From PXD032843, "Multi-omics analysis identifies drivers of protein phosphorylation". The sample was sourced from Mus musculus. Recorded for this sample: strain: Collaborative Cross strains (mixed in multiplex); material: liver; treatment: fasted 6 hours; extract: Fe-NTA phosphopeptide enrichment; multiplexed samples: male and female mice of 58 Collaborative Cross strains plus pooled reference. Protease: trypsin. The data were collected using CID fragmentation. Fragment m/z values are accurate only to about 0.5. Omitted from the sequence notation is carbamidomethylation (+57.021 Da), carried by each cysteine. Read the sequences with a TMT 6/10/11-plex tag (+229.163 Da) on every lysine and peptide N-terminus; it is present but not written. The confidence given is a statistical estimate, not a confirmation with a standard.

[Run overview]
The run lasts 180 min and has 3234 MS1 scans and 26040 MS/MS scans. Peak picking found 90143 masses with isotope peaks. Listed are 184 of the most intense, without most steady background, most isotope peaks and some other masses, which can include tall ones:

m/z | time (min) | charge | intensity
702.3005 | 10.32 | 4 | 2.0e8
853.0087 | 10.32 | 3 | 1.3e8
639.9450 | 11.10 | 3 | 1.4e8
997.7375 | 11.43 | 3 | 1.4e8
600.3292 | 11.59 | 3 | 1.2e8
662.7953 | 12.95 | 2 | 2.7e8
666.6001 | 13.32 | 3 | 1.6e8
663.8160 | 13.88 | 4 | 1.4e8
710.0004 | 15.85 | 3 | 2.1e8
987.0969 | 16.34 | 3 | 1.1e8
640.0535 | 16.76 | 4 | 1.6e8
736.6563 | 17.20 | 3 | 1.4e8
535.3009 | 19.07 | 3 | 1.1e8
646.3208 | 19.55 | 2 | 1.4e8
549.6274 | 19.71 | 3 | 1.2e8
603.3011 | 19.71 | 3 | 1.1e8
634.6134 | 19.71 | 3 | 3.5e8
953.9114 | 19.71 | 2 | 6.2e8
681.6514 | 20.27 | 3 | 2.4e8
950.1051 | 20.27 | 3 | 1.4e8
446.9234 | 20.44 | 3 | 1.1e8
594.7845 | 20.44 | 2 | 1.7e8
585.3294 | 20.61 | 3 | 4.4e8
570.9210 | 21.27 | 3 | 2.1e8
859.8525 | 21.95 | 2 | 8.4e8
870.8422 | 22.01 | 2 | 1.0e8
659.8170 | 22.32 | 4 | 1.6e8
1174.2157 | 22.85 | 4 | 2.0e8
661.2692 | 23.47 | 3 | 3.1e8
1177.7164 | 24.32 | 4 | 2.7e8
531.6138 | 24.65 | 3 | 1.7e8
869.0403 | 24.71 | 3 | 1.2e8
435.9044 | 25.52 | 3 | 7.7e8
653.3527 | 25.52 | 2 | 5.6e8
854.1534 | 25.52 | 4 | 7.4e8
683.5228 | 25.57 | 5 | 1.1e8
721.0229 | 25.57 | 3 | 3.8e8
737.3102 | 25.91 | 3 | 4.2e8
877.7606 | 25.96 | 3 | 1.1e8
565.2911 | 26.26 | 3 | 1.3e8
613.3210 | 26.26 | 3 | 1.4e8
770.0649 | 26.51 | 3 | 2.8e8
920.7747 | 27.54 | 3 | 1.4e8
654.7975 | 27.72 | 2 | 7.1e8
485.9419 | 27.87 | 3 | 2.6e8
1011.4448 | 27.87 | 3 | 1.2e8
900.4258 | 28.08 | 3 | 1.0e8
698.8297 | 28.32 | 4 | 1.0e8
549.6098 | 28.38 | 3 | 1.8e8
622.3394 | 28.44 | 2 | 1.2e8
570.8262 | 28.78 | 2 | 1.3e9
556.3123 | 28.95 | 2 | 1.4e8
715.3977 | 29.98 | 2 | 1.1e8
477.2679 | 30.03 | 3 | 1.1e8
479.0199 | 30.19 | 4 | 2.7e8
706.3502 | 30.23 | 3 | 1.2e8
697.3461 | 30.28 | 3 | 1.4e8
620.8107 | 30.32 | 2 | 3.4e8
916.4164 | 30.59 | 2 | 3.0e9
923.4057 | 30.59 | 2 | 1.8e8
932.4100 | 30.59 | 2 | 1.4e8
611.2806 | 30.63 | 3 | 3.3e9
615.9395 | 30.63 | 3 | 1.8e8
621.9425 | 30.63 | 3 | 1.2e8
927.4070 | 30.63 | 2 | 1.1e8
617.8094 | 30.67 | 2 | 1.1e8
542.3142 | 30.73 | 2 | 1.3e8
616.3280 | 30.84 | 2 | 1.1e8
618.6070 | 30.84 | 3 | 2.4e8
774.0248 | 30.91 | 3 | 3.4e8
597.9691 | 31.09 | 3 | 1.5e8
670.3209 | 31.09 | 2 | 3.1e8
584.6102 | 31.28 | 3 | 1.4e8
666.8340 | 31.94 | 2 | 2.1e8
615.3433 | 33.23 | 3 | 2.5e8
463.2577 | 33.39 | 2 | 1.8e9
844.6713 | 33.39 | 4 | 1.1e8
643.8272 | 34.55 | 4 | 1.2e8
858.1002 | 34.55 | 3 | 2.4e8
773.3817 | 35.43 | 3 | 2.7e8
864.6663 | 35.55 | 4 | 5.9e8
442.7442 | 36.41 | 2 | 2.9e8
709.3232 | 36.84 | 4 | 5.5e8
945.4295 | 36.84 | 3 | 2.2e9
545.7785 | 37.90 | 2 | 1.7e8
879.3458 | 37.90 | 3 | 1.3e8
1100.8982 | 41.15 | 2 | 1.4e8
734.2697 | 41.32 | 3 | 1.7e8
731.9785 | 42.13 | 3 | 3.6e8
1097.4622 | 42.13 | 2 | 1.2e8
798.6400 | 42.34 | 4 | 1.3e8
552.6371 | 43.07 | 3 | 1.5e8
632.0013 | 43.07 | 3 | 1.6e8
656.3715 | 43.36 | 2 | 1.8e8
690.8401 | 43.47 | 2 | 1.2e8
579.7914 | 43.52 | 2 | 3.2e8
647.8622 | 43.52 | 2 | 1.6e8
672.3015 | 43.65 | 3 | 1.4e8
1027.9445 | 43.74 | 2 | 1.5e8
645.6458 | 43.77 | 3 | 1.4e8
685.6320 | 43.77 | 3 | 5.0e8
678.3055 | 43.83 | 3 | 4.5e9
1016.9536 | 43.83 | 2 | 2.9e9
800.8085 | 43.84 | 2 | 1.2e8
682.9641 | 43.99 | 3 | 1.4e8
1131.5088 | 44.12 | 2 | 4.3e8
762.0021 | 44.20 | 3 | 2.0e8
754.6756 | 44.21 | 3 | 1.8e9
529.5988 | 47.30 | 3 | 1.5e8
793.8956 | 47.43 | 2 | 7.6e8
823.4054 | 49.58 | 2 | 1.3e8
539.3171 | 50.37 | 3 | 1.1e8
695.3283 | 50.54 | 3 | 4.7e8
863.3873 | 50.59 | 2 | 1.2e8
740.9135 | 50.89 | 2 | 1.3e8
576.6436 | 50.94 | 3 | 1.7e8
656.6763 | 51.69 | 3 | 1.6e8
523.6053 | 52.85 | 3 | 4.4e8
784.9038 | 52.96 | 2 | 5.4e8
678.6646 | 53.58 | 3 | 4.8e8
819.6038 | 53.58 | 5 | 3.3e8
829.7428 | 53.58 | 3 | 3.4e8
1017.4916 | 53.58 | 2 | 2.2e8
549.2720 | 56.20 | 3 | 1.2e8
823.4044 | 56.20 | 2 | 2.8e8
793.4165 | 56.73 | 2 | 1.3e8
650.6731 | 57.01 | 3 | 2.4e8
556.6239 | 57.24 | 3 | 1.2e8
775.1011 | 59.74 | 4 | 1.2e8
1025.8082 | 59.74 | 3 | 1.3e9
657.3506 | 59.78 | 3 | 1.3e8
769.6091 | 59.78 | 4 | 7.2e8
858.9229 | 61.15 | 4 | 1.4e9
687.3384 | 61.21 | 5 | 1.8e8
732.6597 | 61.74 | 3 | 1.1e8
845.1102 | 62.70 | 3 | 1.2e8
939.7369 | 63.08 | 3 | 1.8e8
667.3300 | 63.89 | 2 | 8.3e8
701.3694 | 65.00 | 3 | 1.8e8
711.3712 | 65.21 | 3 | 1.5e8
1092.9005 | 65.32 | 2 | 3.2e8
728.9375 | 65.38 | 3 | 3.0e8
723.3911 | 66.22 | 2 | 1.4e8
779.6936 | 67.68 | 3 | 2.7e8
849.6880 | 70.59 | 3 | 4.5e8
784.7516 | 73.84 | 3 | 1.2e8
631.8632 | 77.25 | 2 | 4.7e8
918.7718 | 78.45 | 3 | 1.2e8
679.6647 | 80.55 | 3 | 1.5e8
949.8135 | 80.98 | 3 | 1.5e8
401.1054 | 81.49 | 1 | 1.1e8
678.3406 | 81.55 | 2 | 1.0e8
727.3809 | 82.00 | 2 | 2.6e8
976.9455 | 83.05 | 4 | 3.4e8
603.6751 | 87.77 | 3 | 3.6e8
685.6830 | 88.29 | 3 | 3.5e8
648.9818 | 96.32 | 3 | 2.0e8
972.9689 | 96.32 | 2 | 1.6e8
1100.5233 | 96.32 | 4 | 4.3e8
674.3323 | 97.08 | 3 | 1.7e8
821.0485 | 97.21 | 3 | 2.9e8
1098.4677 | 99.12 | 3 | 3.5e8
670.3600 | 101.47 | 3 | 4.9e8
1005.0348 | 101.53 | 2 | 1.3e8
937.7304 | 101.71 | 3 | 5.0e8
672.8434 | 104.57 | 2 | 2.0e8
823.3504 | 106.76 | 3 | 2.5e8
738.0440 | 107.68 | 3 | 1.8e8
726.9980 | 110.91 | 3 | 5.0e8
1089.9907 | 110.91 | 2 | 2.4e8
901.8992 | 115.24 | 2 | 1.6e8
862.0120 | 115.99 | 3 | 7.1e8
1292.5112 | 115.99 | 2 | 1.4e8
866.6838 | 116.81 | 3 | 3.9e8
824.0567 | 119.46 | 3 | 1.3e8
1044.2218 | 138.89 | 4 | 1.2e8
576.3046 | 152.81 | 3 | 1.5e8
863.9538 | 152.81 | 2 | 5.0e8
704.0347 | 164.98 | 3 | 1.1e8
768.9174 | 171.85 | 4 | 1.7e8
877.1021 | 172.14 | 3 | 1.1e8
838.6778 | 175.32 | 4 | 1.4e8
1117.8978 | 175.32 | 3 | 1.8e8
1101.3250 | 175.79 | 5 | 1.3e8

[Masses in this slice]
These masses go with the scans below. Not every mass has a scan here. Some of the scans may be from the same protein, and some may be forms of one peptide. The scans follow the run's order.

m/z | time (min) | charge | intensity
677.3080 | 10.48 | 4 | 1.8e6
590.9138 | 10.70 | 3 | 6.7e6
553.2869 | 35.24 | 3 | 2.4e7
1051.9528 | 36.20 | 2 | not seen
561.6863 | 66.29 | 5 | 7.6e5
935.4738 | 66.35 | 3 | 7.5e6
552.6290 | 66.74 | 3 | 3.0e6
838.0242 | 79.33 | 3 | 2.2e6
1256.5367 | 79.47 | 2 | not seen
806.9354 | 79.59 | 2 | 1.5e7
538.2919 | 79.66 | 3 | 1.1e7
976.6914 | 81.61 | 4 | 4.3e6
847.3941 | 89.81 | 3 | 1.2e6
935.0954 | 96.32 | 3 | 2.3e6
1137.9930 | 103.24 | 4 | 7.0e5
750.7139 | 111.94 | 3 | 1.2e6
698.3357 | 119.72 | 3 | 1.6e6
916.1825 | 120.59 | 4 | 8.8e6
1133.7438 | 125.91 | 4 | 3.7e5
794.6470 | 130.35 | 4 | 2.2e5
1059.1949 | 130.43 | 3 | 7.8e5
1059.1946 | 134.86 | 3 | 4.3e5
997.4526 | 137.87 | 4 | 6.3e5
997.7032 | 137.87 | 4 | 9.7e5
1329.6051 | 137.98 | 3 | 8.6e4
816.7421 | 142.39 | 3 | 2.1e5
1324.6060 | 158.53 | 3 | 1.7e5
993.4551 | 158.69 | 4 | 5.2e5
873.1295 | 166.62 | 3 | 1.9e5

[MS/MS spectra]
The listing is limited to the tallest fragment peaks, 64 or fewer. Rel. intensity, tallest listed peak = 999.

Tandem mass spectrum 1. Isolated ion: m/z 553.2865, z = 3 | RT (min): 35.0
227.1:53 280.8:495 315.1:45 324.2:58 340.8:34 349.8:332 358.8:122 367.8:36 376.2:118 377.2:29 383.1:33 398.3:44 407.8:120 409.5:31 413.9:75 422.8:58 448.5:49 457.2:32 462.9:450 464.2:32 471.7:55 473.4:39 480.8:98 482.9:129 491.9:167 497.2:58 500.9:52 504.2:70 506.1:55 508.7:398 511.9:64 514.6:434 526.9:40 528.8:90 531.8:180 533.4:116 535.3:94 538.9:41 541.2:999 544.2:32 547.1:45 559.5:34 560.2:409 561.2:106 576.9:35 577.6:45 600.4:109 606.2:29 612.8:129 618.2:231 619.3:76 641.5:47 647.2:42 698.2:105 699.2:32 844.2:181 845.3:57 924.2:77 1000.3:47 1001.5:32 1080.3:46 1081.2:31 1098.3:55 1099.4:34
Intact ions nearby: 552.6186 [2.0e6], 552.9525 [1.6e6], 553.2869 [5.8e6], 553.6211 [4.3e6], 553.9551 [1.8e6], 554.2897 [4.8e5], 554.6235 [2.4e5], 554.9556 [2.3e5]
Interpreted peaks: 541.2 -> b8-H2O++ or b8-NH3++, 280.8 -> y3++, 462.9 -> b6++, 560.2 -> y3+, 358.8 -> y5-H2O++, 376.2 -> y1+, 561.2 -> y3+ isotope, 698.2 -> b4+, 480.8 -> y7++, 528.8 -> y8-NH3++ or y8-H2O++, 1098.3 -> b8+, 1000.3 -> b8-H3PO4+, 398.3 -> b5++, 367.8 -> y5++, 1099.4 -> b8+ isotope, 1001.5 -> b8-H3PO4+ isotope, 699.2 -> b4+ isotope, 457.2 -> b7-H3PO4++, 377.2 -> y1+ isotope
Sequence: TS(ph)SLPESSPSK
Posterior probability: 40%
Lower-ranked matches: TSS(ph)LPESSPSK 35%; T(ph)SSLPESSPSK 10%; TSSLPES(ph)SPSK 10%
These differ only in where the modification sits.

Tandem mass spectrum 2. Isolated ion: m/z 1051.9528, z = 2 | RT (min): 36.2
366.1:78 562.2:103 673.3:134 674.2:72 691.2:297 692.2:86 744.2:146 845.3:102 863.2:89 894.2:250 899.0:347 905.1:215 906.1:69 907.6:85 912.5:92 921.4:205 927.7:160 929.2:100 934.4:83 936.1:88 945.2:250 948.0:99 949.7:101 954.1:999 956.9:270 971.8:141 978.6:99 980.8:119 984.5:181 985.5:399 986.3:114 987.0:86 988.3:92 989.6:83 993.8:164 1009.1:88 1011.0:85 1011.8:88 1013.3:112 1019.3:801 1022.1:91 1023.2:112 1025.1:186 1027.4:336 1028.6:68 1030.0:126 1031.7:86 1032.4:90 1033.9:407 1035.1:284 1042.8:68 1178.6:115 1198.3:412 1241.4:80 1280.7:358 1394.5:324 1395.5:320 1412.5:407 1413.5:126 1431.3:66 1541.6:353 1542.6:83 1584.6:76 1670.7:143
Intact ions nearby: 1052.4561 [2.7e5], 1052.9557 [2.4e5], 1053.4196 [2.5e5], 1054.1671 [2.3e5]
Interpreted peaks: 1198.3 -> b9+, 1412.5 -> b11+, 1541.6 -> b12+, 1394.5 -> b11-H2O+, 1395.5 -> b11-H2O+ isotope, 691.2 -> y7+, 744.2 -> b5+, 1670.7 -> b13+, 673.3 -> b4+, 1413.5 -> b11+ isotope, 562.2 -> y6+, 845.3 -> b6+, 692.2 -> y7+ isotope, 1542.6 -> b12+ isotope, 1042.8 -> precursor-H2O++
Sequence: TVENATS(ph)GETLEENGAGD
Posterior probability: 65%
Lower-ranked matches: TVENAT(ph)SGETLEENGAGD 20%
These differ only in where the modification sits.

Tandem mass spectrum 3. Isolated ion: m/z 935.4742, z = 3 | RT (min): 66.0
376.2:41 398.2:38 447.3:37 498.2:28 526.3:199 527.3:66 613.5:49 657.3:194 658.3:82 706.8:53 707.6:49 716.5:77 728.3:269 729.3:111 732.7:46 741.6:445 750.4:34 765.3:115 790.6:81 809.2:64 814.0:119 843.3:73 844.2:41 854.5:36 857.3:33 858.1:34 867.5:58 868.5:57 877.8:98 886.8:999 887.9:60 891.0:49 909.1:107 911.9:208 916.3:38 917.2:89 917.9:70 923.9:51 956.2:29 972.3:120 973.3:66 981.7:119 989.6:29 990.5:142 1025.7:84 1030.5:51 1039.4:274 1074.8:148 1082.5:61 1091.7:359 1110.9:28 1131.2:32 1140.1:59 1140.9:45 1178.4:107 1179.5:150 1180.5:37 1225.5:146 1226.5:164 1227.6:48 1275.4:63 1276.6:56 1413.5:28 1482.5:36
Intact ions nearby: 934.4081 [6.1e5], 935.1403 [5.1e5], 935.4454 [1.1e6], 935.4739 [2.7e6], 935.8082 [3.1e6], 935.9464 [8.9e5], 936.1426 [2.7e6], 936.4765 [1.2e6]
Interpreted peaks: 741.6 -> b13-H3PO4++, 1091.7 -> y19++, 1039.4 -> b18++, 728.3 -> y5+, 526.3 -> b3+, 657.3 -> y4+, 1179.5 -> b21++, 1074.8 -> b19++, 1225.5 -> y10+, 972.3 -> y7+, 814.0 -> y13++, 981.7 -> b17++, 765.3 -> y12++, 729.3 -> y5+ isotope, 1178.4 -> b10+, 917.2 -> b16++, 1025.7 -> b19-H3PO4++, 658.3 -> y4+ isotope, 790.6 -> b13++, 716.5 -> y12-H3PO4++, 843.3 -> y6+, 527.3 -> b3+ isotope, 973.3 -> y7+ isotope, 1275.4 -> b11+, 1140.1 -> y20++, 867.5 -> b15++, 706.8 -> b12++, 844.2 -> y6+ isotope, 376.2 -> y1+, 398.2 -> b2+, 447.3 -> y2+, 857.3 -> y14++, 498.2 -> a3+
Sequence: PAQPPNAGESPHS(ph)PGVEDAPIAK
Posterior probability: 99%

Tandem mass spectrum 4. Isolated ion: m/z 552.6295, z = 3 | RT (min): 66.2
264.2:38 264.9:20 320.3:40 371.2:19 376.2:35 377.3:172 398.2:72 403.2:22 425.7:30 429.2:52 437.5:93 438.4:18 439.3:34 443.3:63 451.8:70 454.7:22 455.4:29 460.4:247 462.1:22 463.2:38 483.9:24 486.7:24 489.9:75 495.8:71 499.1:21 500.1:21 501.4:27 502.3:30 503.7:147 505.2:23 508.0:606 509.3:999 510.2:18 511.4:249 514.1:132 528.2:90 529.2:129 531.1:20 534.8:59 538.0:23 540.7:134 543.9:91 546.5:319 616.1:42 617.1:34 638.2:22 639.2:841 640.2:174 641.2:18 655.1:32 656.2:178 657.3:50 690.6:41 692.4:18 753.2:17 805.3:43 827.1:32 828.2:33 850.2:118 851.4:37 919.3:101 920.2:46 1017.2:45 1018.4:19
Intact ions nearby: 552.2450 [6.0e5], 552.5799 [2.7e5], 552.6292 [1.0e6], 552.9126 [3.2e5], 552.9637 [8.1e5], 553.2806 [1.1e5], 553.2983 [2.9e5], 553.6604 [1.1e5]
Interpreted peaks: 509.3 -> y9++ or b8++, 639.2 -> y5+, 546.5 -> precursor-H2O+++, 511.4 -> b3+, 640.2 -> y5+ isotope, 398.2 -> b2+, 371.2 -> y3+
Sequence: PALQPSPPTS(ph)PVR
Posterior probability: 40%
Lower-ranked matches: something else 60%

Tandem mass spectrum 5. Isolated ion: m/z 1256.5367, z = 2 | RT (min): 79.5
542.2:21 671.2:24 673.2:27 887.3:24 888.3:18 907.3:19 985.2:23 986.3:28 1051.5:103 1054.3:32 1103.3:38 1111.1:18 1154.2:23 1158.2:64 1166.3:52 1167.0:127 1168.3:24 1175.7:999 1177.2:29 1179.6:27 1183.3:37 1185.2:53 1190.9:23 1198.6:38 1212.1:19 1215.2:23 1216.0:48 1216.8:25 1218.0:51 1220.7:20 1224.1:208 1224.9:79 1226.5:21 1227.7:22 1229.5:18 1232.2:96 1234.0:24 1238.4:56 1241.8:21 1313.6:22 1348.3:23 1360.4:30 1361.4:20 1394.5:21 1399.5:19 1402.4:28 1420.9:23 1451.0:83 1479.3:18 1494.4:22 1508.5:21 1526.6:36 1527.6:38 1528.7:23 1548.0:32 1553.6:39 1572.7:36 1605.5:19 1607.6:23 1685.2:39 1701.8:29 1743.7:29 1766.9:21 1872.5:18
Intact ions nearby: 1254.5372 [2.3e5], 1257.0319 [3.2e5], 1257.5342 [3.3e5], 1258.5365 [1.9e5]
Interpreted peaks: 1166.3 -> y11-NH3+, 1527.6 -> y14+, 1054.3 -> y10+, 1360.4 -> b10-H3PO4+, 1743.7 -> y16+, 671.2 -> b4-H3PO4+, 887.3 -> b6-H3PO4+, 985.2 -> b6+, 1528.7 -> y14+ isotope, 542.2 -> b3-H3PO4+, 1361.4 -> b10-H3PO4+ isotope, 1605.5 -> b11+, 907.3 -> y9+
Sequence: GWS(ph)ESEQSEEFGGGIATM(ox)ER
Posterior probability: 85%
Lower-ranked matches: something else 15%

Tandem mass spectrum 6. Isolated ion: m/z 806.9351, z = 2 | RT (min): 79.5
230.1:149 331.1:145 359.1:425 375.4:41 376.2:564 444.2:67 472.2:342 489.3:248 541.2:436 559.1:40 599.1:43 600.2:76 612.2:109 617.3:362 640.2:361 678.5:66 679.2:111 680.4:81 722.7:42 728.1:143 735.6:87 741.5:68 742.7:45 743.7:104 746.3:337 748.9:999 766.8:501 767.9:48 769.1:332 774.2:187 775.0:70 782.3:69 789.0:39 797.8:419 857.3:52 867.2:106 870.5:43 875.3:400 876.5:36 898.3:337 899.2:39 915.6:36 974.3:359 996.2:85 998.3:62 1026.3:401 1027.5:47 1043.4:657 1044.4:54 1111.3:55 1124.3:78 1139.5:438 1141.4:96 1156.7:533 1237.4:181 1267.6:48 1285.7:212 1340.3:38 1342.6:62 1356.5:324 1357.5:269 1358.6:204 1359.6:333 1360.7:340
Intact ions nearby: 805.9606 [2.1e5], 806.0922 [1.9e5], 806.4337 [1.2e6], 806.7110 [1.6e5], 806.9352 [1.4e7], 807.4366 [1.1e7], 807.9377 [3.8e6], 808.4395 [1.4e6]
Interpreted peaks: 376.2 -> y1+, 1156.7 -> y8-H3PO4+, 1139.5 -> b8-H3PO4+, 541.2 -> b3-H3PO4+, 359.1 -> b1+, 797.8 -> precursor-H2O++, 875.3 -> y5+, 617.3 -> y3+, 974.3 -> y6+, 472.2 -> b2+, 746.3 -> y4+, 489.3 -> y2+, 1237.4 -> b8+, 331.1 -> a1+, 867.2 -> b5+, 1141.4 -> y7+, 996.2 -> b6+, 1124.3 -> b7+, 444.2 -> a2+, 876.5 -> y5+ isotope
Sequence: ELS(ph)VEEQIK
Posterior probability: 99%

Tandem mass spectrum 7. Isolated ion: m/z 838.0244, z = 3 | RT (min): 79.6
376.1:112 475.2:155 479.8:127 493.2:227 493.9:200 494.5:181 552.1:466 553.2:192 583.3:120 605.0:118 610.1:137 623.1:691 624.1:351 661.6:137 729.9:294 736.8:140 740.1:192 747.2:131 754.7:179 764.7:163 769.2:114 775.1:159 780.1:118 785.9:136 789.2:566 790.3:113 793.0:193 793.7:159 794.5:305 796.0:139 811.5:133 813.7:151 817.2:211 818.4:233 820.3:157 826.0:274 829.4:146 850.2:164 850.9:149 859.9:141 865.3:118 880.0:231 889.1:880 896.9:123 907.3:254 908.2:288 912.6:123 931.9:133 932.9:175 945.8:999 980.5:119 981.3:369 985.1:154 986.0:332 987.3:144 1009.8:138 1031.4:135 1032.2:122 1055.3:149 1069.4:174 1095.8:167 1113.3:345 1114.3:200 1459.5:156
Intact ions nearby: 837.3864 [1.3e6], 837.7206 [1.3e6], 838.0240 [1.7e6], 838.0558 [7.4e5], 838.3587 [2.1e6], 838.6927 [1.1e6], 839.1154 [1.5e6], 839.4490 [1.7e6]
Interpreted peaks: 945.8 -> b15++, 889.1 -> b14++, 623.1 -> y5+, 552.1 -> y4+, 981.3 -> b16++, 624.1 -> y5+ isotope, 1113.3 -> b7+ or y19++, 794.5 -> b11-H2O++, 729.9 -> b10++, 907.3 -> y9+, 553.2 -> y4+ isotope, 1095.8 -> b18-H2O++, 850.2 -> y8+, 764.7 -> y14++, 1031.4 -> b17++, 811.5 -> b13-H3PO4++, 931.9 -> b16-H3PO4++, 583.3 -> y11-H2O++, 769.2 -> b4+
Sequence: GWS(ph)ESEQSEEFGGGIATM(ox)ER
Posterior probability: 70%
Lower-ranked matches: GWSES(ph)EQSEEFGGGIATM(ox)ER 15%
These differ only in where the modification sits.

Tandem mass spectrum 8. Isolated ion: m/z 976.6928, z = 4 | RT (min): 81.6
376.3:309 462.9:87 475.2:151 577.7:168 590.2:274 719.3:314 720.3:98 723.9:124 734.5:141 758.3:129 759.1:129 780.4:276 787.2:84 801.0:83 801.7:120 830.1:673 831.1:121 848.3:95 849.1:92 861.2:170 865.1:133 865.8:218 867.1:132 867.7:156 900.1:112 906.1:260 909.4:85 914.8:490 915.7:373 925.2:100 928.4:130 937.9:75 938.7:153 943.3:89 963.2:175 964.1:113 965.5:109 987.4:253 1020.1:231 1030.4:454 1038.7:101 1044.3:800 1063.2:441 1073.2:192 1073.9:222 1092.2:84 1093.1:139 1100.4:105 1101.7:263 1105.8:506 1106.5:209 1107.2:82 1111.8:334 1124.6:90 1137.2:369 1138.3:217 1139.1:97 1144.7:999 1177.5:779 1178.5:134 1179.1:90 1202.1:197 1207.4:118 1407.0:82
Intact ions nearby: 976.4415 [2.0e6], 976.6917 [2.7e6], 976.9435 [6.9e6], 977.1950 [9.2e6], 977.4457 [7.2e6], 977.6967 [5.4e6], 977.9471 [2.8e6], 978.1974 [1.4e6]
Interpreted peaks: none made
Sequence: no peptide assigned

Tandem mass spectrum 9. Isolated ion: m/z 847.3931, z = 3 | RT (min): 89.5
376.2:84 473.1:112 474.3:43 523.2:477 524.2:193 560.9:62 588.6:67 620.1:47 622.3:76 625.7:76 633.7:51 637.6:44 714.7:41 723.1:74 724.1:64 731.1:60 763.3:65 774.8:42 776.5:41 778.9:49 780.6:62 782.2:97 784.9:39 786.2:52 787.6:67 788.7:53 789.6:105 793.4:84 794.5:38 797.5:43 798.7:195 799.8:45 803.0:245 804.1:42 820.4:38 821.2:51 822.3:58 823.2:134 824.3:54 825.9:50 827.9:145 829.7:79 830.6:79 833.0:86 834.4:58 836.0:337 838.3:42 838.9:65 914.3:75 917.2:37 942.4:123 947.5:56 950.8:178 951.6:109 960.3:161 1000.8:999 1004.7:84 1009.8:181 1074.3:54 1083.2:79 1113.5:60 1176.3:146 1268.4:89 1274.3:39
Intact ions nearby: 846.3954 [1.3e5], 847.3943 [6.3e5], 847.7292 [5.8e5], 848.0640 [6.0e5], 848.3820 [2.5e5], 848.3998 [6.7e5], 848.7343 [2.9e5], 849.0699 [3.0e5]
Interpreted peaks: 1000.8 -> b16-H2O++, 523.2 -> y2+, 836.0 -> b13-H2O++, 524.2 -> y2+ isotope, 1009.8 -> b16++, 950.8 -> b15-H2O++, 960.3 -> b16-H3PO4++ or b15++, 473.1 -> b2+, 376.2 -> y1+, 622.3 -> y3+, 822.3 -> y13++, 947.5 -> y6-NH3+, 778.9 -> y12++, 474.3 -> b2+ isotope
Sequence: NEPCS(ph)SSSSESDLQTVFK
Posterior probability: 25%
Lower-ranked matches: NEPCSS(ph)SSSESDLQTVFK 15%; NEPCSSSSSES(ph)DLQTVFK 10%; NEPCSSS(ph)SSESDLQTVFK 10%; something else 40%
These differ only in where the modification sits.

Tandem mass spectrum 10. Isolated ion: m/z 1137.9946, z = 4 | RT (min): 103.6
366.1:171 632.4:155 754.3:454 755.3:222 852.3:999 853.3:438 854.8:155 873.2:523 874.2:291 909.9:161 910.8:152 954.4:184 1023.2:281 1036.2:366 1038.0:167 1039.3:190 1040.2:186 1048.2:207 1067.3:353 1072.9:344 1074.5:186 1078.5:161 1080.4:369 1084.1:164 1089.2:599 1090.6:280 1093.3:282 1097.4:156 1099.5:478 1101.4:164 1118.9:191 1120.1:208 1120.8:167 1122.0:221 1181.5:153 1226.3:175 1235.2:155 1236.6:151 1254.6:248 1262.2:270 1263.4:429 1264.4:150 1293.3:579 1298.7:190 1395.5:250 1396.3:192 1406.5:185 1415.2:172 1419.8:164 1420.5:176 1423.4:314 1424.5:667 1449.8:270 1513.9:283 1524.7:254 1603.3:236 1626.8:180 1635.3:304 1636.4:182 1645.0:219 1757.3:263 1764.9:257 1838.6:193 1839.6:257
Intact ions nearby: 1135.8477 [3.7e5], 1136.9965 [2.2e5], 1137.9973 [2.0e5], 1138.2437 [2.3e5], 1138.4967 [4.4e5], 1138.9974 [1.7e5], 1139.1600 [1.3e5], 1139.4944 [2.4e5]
Interpreted peaks: 873.2 -> y7+, 1036.2 -> y8+, 874.2 -> y7+ isotope, 1262.2 -> y10+, 1839.6 -> y15-NH3+, 1101.4 -> y18++, 909.9 -> b15++, 1181.5 -> a9+
Sequence: SNS(ph)EQPGSLHSSQGLQM(ox)GPVEESWFSSSPEYPQDENDR selected as M+1
Posterior probability: 10%
Lower-ranked matches: SNSEQPGS(ph)LHSSQGLQM(ox)GPVEESWFSSSPEYPQDENDR selected as M+1 10%; SNSEQPGSLHSS(ph)QGLQM(ox)GPVEESWFSSSPEYPQDENDR selected as M+1 5%; SNSEQPGSLHSSQGLQM(ox)GPVEESWFSSS(ph)PEYPQDENDR selected as M+1 5%; something else 70%
These differ only in where the modification sits.

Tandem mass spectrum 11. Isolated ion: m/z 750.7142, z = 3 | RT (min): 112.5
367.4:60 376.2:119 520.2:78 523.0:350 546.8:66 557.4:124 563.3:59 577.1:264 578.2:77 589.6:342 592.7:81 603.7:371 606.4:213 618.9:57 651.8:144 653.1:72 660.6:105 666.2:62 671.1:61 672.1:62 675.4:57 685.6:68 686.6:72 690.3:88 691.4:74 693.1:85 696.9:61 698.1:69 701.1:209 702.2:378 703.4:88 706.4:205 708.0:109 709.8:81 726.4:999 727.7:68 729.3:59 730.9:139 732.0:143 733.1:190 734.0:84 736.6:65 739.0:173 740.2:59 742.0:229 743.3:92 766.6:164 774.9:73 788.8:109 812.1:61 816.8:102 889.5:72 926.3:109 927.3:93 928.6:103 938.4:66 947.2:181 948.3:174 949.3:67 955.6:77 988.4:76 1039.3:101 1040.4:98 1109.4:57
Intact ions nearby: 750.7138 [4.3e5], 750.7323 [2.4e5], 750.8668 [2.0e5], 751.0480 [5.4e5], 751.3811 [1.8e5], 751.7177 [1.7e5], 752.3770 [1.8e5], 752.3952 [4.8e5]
Interpreted peaks: 603.7 -> b8++, 523.0 -> y8++, 577.1 -> y4+, 606.4 -> y9++, 701.1 -> b10++, 947.2 -> y7+, 651.8 -> b10-H3PO4++, 732.0 -> b11-H3PO4++, 557.4 -> y9-H3PO4++, 376.2 -> y1+, 926.3 -> b6+, 816.8 -> b13-H3PO4++, 1039.3 -> b7+, 690.3 -> y5+, 520.2 -> y3+, 578.2 -> y4+ isotope, 698.1 -> b4+, 727.7 -> y12-H3PO4++
Sequence: ENPQLDIS(ph)PPCLGGSK
Posterior probability: 99%

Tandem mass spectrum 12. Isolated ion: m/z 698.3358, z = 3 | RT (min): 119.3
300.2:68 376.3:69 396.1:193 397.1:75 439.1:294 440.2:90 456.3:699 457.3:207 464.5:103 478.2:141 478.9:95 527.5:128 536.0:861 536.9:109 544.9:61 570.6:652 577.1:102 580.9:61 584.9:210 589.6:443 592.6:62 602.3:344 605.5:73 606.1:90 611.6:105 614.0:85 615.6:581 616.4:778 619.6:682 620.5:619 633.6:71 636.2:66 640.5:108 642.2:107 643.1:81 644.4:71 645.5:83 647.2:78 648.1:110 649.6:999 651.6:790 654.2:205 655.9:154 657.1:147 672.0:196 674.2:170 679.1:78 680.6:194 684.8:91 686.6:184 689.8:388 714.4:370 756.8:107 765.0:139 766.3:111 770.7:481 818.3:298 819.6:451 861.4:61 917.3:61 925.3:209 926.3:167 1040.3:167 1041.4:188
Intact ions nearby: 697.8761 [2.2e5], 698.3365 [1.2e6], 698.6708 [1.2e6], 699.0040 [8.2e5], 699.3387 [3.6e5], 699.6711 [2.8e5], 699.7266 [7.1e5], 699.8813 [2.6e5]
Interpreted peaks: 536.0 -> b7-H3PO4++, 456.3 -> y4+, 770.7 -> b11-H3PO4++, 819.6 -> b11++, 589.6 -> y10++, 714.4 -> b9++, 439.1 -> y4-NH3+, 584.9 -> b7++, 925.3 -> y8+, 457.3 -> y4+ isotope, 655.9 -> b8-H2O++, 478.2 -> b6-H3PO4++, 527.5 -> b6++, 440.2 -> y4-NH3+ isotope, 647.2 -> a3+, 644.4 -> y11-H2O++
Sequence: MFS(ph)LQHDCVPLPPSR
Posterior probability: 99%

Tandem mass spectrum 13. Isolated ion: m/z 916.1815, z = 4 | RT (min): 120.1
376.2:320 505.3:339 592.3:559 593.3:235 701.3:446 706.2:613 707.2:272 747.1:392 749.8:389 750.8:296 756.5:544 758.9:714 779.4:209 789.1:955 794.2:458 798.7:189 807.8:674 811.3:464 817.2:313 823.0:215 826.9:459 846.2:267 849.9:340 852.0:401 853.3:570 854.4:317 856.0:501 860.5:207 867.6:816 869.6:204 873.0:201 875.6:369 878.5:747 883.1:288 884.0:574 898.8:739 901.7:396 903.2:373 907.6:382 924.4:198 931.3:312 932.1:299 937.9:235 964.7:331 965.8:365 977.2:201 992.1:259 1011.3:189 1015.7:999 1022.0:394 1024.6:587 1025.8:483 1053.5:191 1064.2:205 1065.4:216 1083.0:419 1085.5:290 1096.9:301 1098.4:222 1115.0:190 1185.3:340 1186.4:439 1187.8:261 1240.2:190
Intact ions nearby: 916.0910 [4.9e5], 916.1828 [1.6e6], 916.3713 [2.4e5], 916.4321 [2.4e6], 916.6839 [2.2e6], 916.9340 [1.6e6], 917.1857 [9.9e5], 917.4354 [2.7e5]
Interpreted peaks: 867.6 -> y15++, 706.2 -> y4+, 853.3 -> y5+, 592.3 -> y3+, 811.3 -> y14++ or b5-H2O+, 1083.0 -> y18++, 749.8 -> b10++, 1185.3 -> y9+, 505.3 -> y2+, 376.2 -> y1+, 854.4 -> y5+ isotope, 1085.5 -> b16++, 707.2 -> y4+ isotope, 593.3 -> y3+ isotope, 1098.4 -> y8+, 1065.4 -> b17-H3PO4++, 823.0 -> b20-H3PO4+++, 924.4 -> y6+, 1011.3 -> y7+
Sequence: RLSENNCS(ph)LDDWEIGAGHLSSSAFNSEK
Posterior probability: 75%
Lower-ranked matches: RLS(ph)ENNCSLDDWEIGAGHLSSSAFNSEK 25%
These differ only in where the modification sits.

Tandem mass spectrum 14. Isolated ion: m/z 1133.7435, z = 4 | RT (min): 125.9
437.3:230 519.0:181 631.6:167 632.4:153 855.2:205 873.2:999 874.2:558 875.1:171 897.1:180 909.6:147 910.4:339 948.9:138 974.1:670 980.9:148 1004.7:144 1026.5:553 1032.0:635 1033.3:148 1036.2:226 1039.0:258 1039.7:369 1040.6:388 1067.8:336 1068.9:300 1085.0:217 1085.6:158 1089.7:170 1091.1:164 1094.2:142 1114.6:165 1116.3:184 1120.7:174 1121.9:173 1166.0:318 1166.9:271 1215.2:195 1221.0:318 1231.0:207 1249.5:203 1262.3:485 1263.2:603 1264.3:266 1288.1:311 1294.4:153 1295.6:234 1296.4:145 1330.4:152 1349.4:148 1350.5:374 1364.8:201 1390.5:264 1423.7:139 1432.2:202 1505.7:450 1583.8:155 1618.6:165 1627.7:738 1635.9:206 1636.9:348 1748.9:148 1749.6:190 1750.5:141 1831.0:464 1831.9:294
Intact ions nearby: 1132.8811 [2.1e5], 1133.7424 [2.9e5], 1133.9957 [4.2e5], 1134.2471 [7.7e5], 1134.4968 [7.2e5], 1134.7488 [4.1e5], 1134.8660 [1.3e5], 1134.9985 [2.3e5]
Interpreted peaks: 873.2 -> y7+, 974.1 -> b16++, 874.2 -> y7+ isotope, 1262.3 -> y10+, 1039.7 -> b17++, 910.4 -> b15++, 1067.8 -> b19-H3PO4++, 1166.0 -> b20++, 1295.6 -> b22++, 437.3 -> y7++, 1036.2 -> y8+, 1231.0 -> b21++, 1635.9 -> b28++, 855.2 -> b5+, 519.0 -> y8++, 1349.4 -> y11+, 1748.9 -> b30++
Sequence: SNS(ph)EQPGSLHSSQGLQMGPVEESWFSSSPEYPQDENDR
Posterior probability: 40%
Lower-ranked matches: SNSEQPGS(ph)LHSSQGLQMGPVEESWFSSSPEYPQDENDR 15%; S(ph)NSEQPGSLHSSQGLQMGPVEESWFSSSPEYPQDENDR 15%; SNSEQPGSLHSS(ph)QGLQMGPVEESWFSSSPEYPQDENDR 10%; something else 20%
These differ only in where the modification sits.

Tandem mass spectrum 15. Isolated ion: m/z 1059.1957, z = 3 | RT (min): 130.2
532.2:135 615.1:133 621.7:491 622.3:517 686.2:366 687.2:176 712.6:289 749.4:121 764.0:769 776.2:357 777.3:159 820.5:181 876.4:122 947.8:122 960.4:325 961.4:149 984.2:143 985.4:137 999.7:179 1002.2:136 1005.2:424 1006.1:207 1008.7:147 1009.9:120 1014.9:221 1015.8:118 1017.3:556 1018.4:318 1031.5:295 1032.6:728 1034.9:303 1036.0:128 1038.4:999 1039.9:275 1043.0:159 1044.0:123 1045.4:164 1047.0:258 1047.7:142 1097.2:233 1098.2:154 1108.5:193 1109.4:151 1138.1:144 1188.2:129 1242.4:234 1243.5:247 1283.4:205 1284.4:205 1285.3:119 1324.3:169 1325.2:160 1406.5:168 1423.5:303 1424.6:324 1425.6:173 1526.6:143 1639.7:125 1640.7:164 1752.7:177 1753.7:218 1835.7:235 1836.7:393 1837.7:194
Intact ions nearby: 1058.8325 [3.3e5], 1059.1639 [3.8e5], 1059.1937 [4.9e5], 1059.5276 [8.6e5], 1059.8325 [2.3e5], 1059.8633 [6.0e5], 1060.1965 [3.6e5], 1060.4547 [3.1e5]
Interpreted peaks: 764.0 -> b12++, 1017.3 -> y9+, 621.7 -> y11++, 686.2 -> b4+, 776.2 -> y6+, 960.4 -> y8+, 1424.6 -> y12+ isotope, 1018.4 -> y9+ isotope, 1423.5 -> y12+, 1039.9 -> y18++, 1242.4 -> y11+, 1753.7 -> b14+ isotope, 1283.4 -> b10+, 1284.4 -> b10+ isotope, 1108.5 -> b18++, 820.5 -> b13++, 1752.7 -> b14+, 687.2 -> b4+ isotope, 1324.3 -> b23-H3PO4++, 1406.5 -> y12-NH3+, 777.3 -> y6+ isotope, 961.4 -> y8+ isotope, 1526.6 -> b12+, 984.2 -> b7+, 1047.7 -> y19-H3PO4++, 532.2 -> y4+, 615.1 -> b3+, 1639.7 -> b13+
Sequence: QQEAPSNLSVNELLT(ph)PQGPSPFTQQR
Posterior probability: 98%

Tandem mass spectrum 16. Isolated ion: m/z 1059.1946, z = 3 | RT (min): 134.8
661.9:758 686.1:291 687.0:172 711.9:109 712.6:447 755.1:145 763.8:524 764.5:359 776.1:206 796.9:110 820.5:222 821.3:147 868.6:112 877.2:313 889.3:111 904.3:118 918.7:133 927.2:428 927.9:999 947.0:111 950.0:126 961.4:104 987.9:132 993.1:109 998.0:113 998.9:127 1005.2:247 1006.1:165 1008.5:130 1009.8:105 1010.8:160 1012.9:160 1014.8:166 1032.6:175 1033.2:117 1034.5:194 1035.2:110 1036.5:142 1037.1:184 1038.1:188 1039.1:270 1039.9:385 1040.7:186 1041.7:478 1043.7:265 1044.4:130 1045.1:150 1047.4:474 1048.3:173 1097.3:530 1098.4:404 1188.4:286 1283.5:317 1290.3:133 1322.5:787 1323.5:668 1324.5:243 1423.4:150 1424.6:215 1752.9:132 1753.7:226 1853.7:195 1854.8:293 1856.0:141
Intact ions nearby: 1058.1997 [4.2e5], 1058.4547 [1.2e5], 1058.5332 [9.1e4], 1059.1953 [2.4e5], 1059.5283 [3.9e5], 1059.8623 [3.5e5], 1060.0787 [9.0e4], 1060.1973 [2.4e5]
The same precursor as scan 15, but 5 min later. A modification may sit on another residue here, which would move the fragments between the two sites. Recurring here: scan 15's b4+, b10+, b12++, b13++, b14+, y6+ and y12+.
Interpreted peaks: 927.9 -> b15++, 1322.5 -> y11+ or b22++, 661.9 -> y11++, 1097.3 -> y9+, 763.8 -> b12++, 1047.4 -> y19-H3PO4++, 1098.4 -> y9+ isotope, 1039.9 -> y18++ or b17++, 1283.5 -> b10+, 877.2 -> b14++, 686.1 -> b4+, 820.5 -> b13++, 776.1 -> y6+, 1853.7 -> b15+, 1423.4 -> y12+, 1752.9 -> b14+, 947.0 -> y16++
Sequence: QQEAPSNLSVNELLTPQGPS(ph)PFTQQR
Posterior probability: 85%
Lower-ranked matches: something else 15%

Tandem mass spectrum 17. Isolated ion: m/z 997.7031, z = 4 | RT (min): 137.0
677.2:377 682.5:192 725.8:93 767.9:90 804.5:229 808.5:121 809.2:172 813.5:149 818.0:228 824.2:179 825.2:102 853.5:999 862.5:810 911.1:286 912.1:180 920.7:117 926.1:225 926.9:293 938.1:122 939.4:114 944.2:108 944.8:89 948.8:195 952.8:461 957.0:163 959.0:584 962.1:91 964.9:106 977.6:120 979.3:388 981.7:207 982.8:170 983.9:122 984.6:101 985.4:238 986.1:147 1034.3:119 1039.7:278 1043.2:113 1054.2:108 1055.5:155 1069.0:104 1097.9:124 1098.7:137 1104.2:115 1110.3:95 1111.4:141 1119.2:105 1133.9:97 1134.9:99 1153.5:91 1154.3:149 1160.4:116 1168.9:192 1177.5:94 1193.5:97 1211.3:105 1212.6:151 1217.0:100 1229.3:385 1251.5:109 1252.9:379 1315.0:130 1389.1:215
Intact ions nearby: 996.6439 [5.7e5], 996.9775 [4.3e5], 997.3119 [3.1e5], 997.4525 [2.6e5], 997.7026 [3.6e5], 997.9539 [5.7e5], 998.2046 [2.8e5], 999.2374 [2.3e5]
Interpreted peaks: 862.5 -> b14++, 952.8 -> y18++, 979.3 -> b7-NH3+, 677.2 -> y7+, 911.1 -> y9+ or b15++, 682.5 -> b10++, 824.2 -> y8+, 813.5 -> b14-H3PO4++, 1315.0 -> b22++, 1211.3 -> y12+, 825.2 -> y8+ isotope, 1110.3 -> y11+, 725.8 -> b11++
Sequence: STST(ph)PNVHMVSTTAPM(ox)DSSLMQFTAQSFSTDAAGR selected as M+1
Posterior probability: 35%
Lower-ranked matches: STS(ph)TPNVHMVSTTAPM(ox)DSSLMQFTAQSFSTDAAGR selected as M+1 15%; S(ph)TSTPNVHMVSTTAPMDSSLM(ox)QFTAQSFSTDAAGR selected as M+1 15%; ST(ph)STPNVHMVSTTAPM(ox)DSSLMQFTAQSFSTDAAGR selected as M+1 5%; something else 30%
These differ only in where the modification sits.

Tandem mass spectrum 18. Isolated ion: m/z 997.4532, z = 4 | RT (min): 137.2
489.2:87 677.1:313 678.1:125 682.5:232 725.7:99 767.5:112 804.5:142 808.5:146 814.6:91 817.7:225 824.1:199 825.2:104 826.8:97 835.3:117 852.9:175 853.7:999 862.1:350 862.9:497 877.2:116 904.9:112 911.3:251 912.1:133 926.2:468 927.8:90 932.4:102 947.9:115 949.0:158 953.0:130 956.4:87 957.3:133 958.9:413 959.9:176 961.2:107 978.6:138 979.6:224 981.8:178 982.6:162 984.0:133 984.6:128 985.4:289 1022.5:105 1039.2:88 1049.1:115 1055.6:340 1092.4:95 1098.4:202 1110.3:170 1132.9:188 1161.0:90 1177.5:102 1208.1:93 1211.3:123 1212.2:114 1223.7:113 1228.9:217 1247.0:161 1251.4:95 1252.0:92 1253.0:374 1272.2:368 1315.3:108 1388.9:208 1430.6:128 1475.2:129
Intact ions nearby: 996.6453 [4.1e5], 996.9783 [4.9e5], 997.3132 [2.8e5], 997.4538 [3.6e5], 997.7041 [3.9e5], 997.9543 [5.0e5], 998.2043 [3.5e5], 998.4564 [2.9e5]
Interpreted peaks: 862.9 -> b14++, 677.1 -> y7+, 911.3 -> y9+, 1388.9 -> b23++, 824.1 -> y8+, 1110.3 -> y11+, 912.1 -> y9+ isotope, 678.1 -> y7+ isotope, 1211.3 -> y12+, 1212.2 -> y12+ isotope, 1315.3 -> b22++, 825.2 -> y8+ isotope, 1177.5 -> b20++, 725.7 -> b11++, 826.8 -> b13++, 1251.4 -> b21++, 1092.4 -> y11-H2O+, 1039.2 -> y10+, 489.2 -> y5+
Sequence: STST(ph)PNVHMVSTTAPMDSSLM(ox)QFTAQSFSTDAAGR
Posterior probability: 40%
Lower-ranked matches: STS(ph)TPNVHMVSTTAPMDSSLM(ox)QFTAQSFSTDAAGR 15%; STSTPNVHMVS(ph)TTAPMDSSLM(ox)QFTAQSFSTDAAGR 15%; S(ph)TSTPNVHMVSTTAPMDSSLM(ox)QFTAQSFSTDAAGR 10%; something else 20%
These differ only in where the modification sits.

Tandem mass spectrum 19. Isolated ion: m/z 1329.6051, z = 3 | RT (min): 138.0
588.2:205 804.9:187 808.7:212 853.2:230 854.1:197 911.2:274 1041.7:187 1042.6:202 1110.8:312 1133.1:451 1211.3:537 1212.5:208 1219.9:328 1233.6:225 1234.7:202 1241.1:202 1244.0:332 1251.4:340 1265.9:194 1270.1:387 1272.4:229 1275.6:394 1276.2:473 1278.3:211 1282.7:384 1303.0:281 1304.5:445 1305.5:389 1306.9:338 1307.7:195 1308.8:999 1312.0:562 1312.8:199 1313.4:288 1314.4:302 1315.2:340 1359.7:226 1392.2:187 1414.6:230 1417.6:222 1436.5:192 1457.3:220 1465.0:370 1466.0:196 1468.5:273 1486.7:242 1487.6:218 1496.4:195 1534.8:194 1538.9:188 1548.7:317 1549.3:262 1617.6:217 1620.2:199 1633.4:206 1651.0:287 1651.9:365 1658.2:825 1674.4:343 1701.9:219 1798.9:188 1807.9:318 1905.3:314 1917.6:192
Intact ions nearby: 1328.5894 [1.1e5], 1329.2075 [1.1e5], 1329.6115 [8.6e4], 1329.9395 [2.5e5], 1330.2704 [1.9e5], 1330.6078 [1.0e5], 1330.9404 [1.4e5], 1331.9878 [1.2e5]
Interpreted peaks: 1211.3 -> y12+, 1251.4 -> b21++, 1315.2 -> b22++, 1110.8 -> y11+, 911.2 -> b15++ or y9+, 1486.7 -> y14+, 1487.6 -> y14+ isotope, 1617.6 -> y15+, 1212.5 -> y12+ isotope, 588.2 -> b4-H3PO4+, 1312.8 -> y25++, 1496.4 -> y28++, 1534.8 -> b12-NH3+, 1538.9 -> b26++
Sequence: STST(ph)PNVHMVSTTAPM(ox)DSSLMQFTAQSFSTDAAGR
Posterior probability: 20%
Lower-ranked matches: S(ph)TSTPNVHM(ox)VSTTAPMDSSLMQFTAQSFSTDAAGR 15%; STS(ph)TPNVHMVSTTAPM(ox)DSSLMQFTAQSFSTDAAGR 10%; STSTPNVHMVS(ph)TTAPM(ox)DSSLMQFTAQSFSTDAAGR 5%; something else 50%
These differ only in where the modification sits.

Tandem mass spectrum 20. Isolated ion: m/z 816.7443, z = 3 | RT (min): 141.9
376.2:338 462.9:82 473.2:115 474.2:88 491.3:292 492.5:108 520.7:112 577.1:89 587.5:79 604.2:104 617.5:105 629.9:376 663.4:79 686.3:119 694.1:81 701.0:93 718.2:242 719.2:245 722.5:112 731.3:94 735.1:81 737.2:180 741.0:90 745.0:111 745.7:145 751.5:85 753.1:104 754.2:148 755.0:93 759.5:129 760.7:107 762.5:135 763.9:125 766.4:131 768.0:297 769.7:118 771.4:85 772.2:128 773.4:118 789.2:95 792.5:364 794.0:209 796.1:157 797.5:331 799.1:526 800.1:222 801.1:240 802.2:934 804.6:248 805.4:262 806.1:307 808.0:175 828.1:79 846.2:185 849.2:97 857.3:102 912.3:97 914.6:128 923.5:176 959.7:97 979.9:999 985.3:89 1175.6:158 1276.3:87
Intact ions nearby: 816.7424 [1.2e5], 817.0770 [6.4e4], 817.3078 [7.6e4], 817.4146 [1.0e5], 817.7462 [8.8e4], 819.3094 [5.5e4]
Interpreted peaks: 979.9 -> b14++ or y14-H2O++, 802.2 -> b11++, 629.9 -> b8-H2O++, 376.2 -> y1+, 491.3 -> y2+, 718.2 -> y4+, 846.2 -> y5+, 473.2 -> y2-H2O+, 492.5 -> y2+ isotope, 604.2 -> y3+, 959.7 -> y6+, 1276.3 -> b8+
Sequence: ELFDDPSY(ph)VNIQNLDK
Posterior probability: 55%
Lower-ranked matches: ELFDDPS(ph)YVNIQNLDK 45%
These differ only in where the modification sits.

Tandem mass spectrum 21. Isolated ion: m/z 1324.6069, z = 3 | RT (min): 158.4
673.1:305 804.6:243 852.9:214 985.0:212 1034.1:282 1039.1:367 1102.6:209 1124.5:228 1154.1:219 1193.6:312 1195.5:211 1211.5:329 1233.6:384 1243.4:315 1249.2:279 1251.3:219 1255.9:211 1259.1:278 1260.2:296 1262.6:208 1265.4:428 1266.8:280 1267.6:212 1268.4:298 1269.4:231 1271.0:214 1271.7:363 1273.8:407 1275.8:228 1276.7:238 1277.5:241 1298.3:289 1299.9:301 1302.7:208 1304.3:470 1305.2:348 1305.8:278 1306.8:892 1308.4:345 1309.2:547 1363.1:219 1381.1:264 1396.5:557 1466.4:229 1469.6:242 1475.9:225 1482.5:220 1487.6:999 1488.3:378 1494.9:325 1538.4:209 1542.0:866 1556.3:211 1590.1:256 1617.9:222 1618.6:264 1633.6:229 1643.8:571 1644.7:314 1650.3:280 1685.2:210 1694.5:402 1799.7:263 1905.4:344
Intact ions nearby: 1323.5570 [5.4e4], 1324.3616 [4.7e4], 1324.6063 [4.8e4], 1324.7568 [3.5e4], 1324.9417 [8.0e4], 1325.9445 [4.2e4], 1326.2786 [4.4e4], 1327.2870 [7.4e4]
Interpreted peaks: none made
Sequence: unassigned

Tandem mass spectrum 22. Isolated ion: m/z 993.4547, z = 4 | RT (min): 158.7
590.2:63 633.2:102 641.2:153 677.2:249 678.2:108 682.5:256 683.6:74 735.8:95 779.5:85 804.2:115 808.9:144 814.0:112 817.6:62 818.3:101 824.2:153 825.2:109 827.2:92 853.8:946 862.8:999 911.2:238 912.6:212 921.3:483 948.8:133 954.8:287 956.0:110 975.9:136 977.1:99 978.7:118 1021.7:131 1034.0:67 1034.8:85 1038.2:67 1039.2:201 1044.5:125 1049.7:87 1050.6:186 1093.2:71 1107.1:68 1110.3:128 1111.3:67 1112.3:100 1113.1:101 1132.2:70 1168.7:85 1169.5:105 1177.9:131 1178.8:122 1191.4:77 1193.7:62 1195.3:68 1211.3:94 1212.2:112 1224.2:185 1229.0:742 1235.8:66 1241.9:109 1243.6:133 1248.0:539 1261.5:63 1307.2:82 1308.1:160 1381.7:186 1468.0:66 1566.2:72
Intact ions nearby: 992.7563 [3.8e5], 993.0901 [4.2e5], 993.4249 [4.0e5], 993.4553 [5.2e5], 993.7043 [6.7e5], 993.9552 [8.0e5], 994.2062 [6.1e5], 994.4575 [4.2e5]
Interpreted peaks: 862.8 -> b14++, 677.2 -> y7+, 911.2 -> y9+, 1039.2 -> y10+, 824.2 -> y8+, 1177.9 -> b20++, 1110.3 -> y11+, 678.2 -> y7+ isotope, 633.2 -> b10-H3PO4++ or b9++, 1211.3 -> y12+, 1307.2 -> b22++, 1093.2 -> y11-NH3+, 1111.3 -> y11+ isotope, 1034.0 -> b17++, 1261.5 -> y24++, 590.2 -> y6+
Sequence: STST(ph)PNVHMVSTTAPMDSSLMQFTAQSFSTDAAGR
Posterior probability: 30%
Lower-ranked matches: STSTPNVHMVS(ph)TTAPMDSSLMQFTAQSFSTDAAGR 15%; STS(ph)TPNVHMVSTTAPMDSSLMQFTAQSFSTDAAGR 10%; STSTPNVHMVST(ph)TAPMDSSLMQFTAQSFSTDAAGR 5%; something else 40%
These differ only in where the modification sits.

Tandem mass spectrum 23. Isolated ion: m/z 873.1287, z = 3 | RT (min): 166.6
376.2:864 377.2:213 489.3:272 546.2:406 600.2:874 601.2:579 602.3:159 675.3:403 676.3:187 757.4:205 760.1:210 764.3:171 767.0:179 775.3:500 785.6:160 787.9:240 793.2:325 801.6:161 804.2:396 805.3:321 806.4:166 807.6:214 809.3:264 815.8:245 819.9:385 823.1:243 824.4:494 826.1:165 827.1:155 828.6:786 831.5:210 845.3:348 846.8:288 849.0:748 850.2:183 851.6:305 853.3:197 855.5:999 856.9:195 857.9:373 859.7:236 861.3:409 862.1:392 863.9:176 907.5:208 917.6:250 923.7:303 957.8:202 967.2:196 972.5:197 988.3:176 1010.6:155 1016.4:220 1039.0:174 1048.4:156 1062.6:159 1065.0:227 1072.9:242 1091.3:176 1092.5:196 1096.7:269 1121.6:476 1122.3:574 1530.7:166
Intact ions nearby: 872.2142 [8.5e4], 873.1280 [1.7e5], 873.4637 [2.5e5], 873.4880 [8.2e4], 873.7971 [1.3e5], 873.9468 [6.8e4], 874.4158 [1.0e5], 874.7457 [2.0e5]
Interpreted peaks: 600.2 -> b3+, 376.2 -> y1+, 828.6 -> y14++, 1121.6 -> b20++, 546.2 -> y3+, 675.3 -> y4+, 804.2 -> y5+, 489.3 -> y2+, 815.8 -> b14++, 1072.9 -> b20-H3PO4++, 1065.0 -> b19++, 1016.4 -> b19-H3PO4++, 377.2 -> y1+ isotope, 907.5 -> b16++, 676.3 -> y4+ isotope, 1091.3 -> b8+, 863.9 -> y15++, 988.3 -> y7+, 764.3 -> y13++
Sequence: IAWPPPAELGGSGS(ph)ALEEGIK
Posterior probability: 50%
Lower-ranked matches: IAWPPPAELGGS(ph)GSALEEGIK 45%
These differ only in where the modification sits.

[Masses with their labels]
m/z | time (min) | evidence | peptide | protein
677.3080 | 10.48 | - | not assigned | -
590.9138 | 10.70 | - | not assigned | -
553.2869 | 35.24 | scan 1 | TS(ph)SLPESSPSK (site uncertain) | Lima1
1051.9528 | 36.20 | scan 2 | TVENATS(ph)GETLEENGAGD (site uncertain) | Pa2g4
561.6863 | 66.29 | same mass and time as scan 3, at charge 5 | PAQPPNAGESPHS(ph)PGVEDAPIAK | Lima1
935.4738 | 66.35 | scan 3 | PAQPPNAGESPHS(ph)PGVEDAPIAK | Lima1
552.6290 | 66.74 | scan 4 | PALQPSPPTS(ph)PVR (only a guess) | Plekha7, if the peptide is right
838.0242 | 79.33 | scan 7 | GWS(ph)ESEQSEEFGGGIATM(ox)ER (site uncertain) | Lima1
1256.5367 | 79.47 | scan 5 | GWS(ph)ESEQSEEFGGGIATM(ox)ER | Lima1
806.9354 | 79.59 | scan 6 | ELS(ph)VEEQIK | Lima1
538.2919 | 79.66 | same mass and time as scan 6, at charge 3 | ELS(ph)VEEQIK | Lima1
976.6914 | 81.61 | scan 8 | not assigned | -
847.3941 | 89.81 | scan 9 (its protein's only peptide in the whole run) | NEPCS(ph)SSSSESDLQTVFK (only a guess) | Ubr7, if the peptide is right (rests on one peptide)
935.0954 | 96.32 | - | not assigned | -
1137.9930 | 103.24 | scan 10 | SNS(ph)EQPGSLHSSQGLQM(ox)GPVEESWFSSSPEYPQDENDR selected as M+1 (only a guess) | Ripk1, if the peptide is right
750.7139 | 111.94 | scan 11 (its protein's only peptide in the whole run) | ENPQLDIS(ph)PPCLGGSK | Bola1 (rests on one peptide)
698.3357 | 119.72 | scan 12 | MFS(ph)LQHDCVPLPPSR | Ripk1
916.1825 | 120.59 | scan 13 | RLSENNCS(ph)LDDWEIGAGHLSSSAFNSEK (site uncertain) | Lima1
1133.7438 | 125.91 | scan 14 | SNS(ph)EQPGSLHSSQGLQMGPVEESWFSSSPEYPQDENDR (only a guess) | Ripk1, if the peptide is right
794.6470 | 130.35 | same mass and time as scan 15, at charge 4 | QQEAPSNLSVNELLT(ph)PQGPSPFTQQR | Araf
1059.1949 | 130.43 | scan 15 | QQEAPSNLSVNELLT(ph)PQGPSPFTQQR | Araf
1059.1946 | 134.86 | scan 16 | QQEAPSNLSVNELLTPQGPS(ph)PFTQQR | Araf
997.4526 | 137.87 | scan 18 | STST(ph)PNVHMVSTTAPMDSSLM(ox)QFTAQSFSTDAAGR (only a guess) | Araf, if the peptide is right
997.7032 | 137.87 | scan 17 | STST(ph)PNVHMVSTTAPM(ox)DSSLMQFTAQSFSTDAAGR selected as M+1 (only a guess) | Araf, if the peptide is right
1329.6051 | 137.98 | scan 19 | STST(ph)PNVHMVSTTAPM(ox)DSSLMQFTAQSFSTDAAGR (only a guess) | Araf, if the peptide is right
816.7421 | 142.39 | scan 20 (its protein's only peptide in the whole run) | ELFDDPSY(ph)VNIQNLDK (site uncertain) | Shc1 (rests on one peptide)
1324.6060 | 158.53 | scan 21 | not assigned | -
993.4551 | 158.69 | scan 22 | STST(ph)PNVHMVSTTAPMDSSLMQFTAQSFSTDAAGR (only a guess) | Araf, if the peptide is right
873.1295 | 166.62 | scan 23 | IAWPPPAELGGSGS(ph)ALEEGIK (site uncertain) | Lima1

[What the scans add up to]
- Scans 1, 3, 5, 6, 7, 13 and 23: 6 peptides of LIM domain and actin-binding protein 1 (Lima1, Q9ERG0). These scans cover residues 223-250, 365-375, 476-498, 528-548, 613-632 and 733-741 of its 753 residues.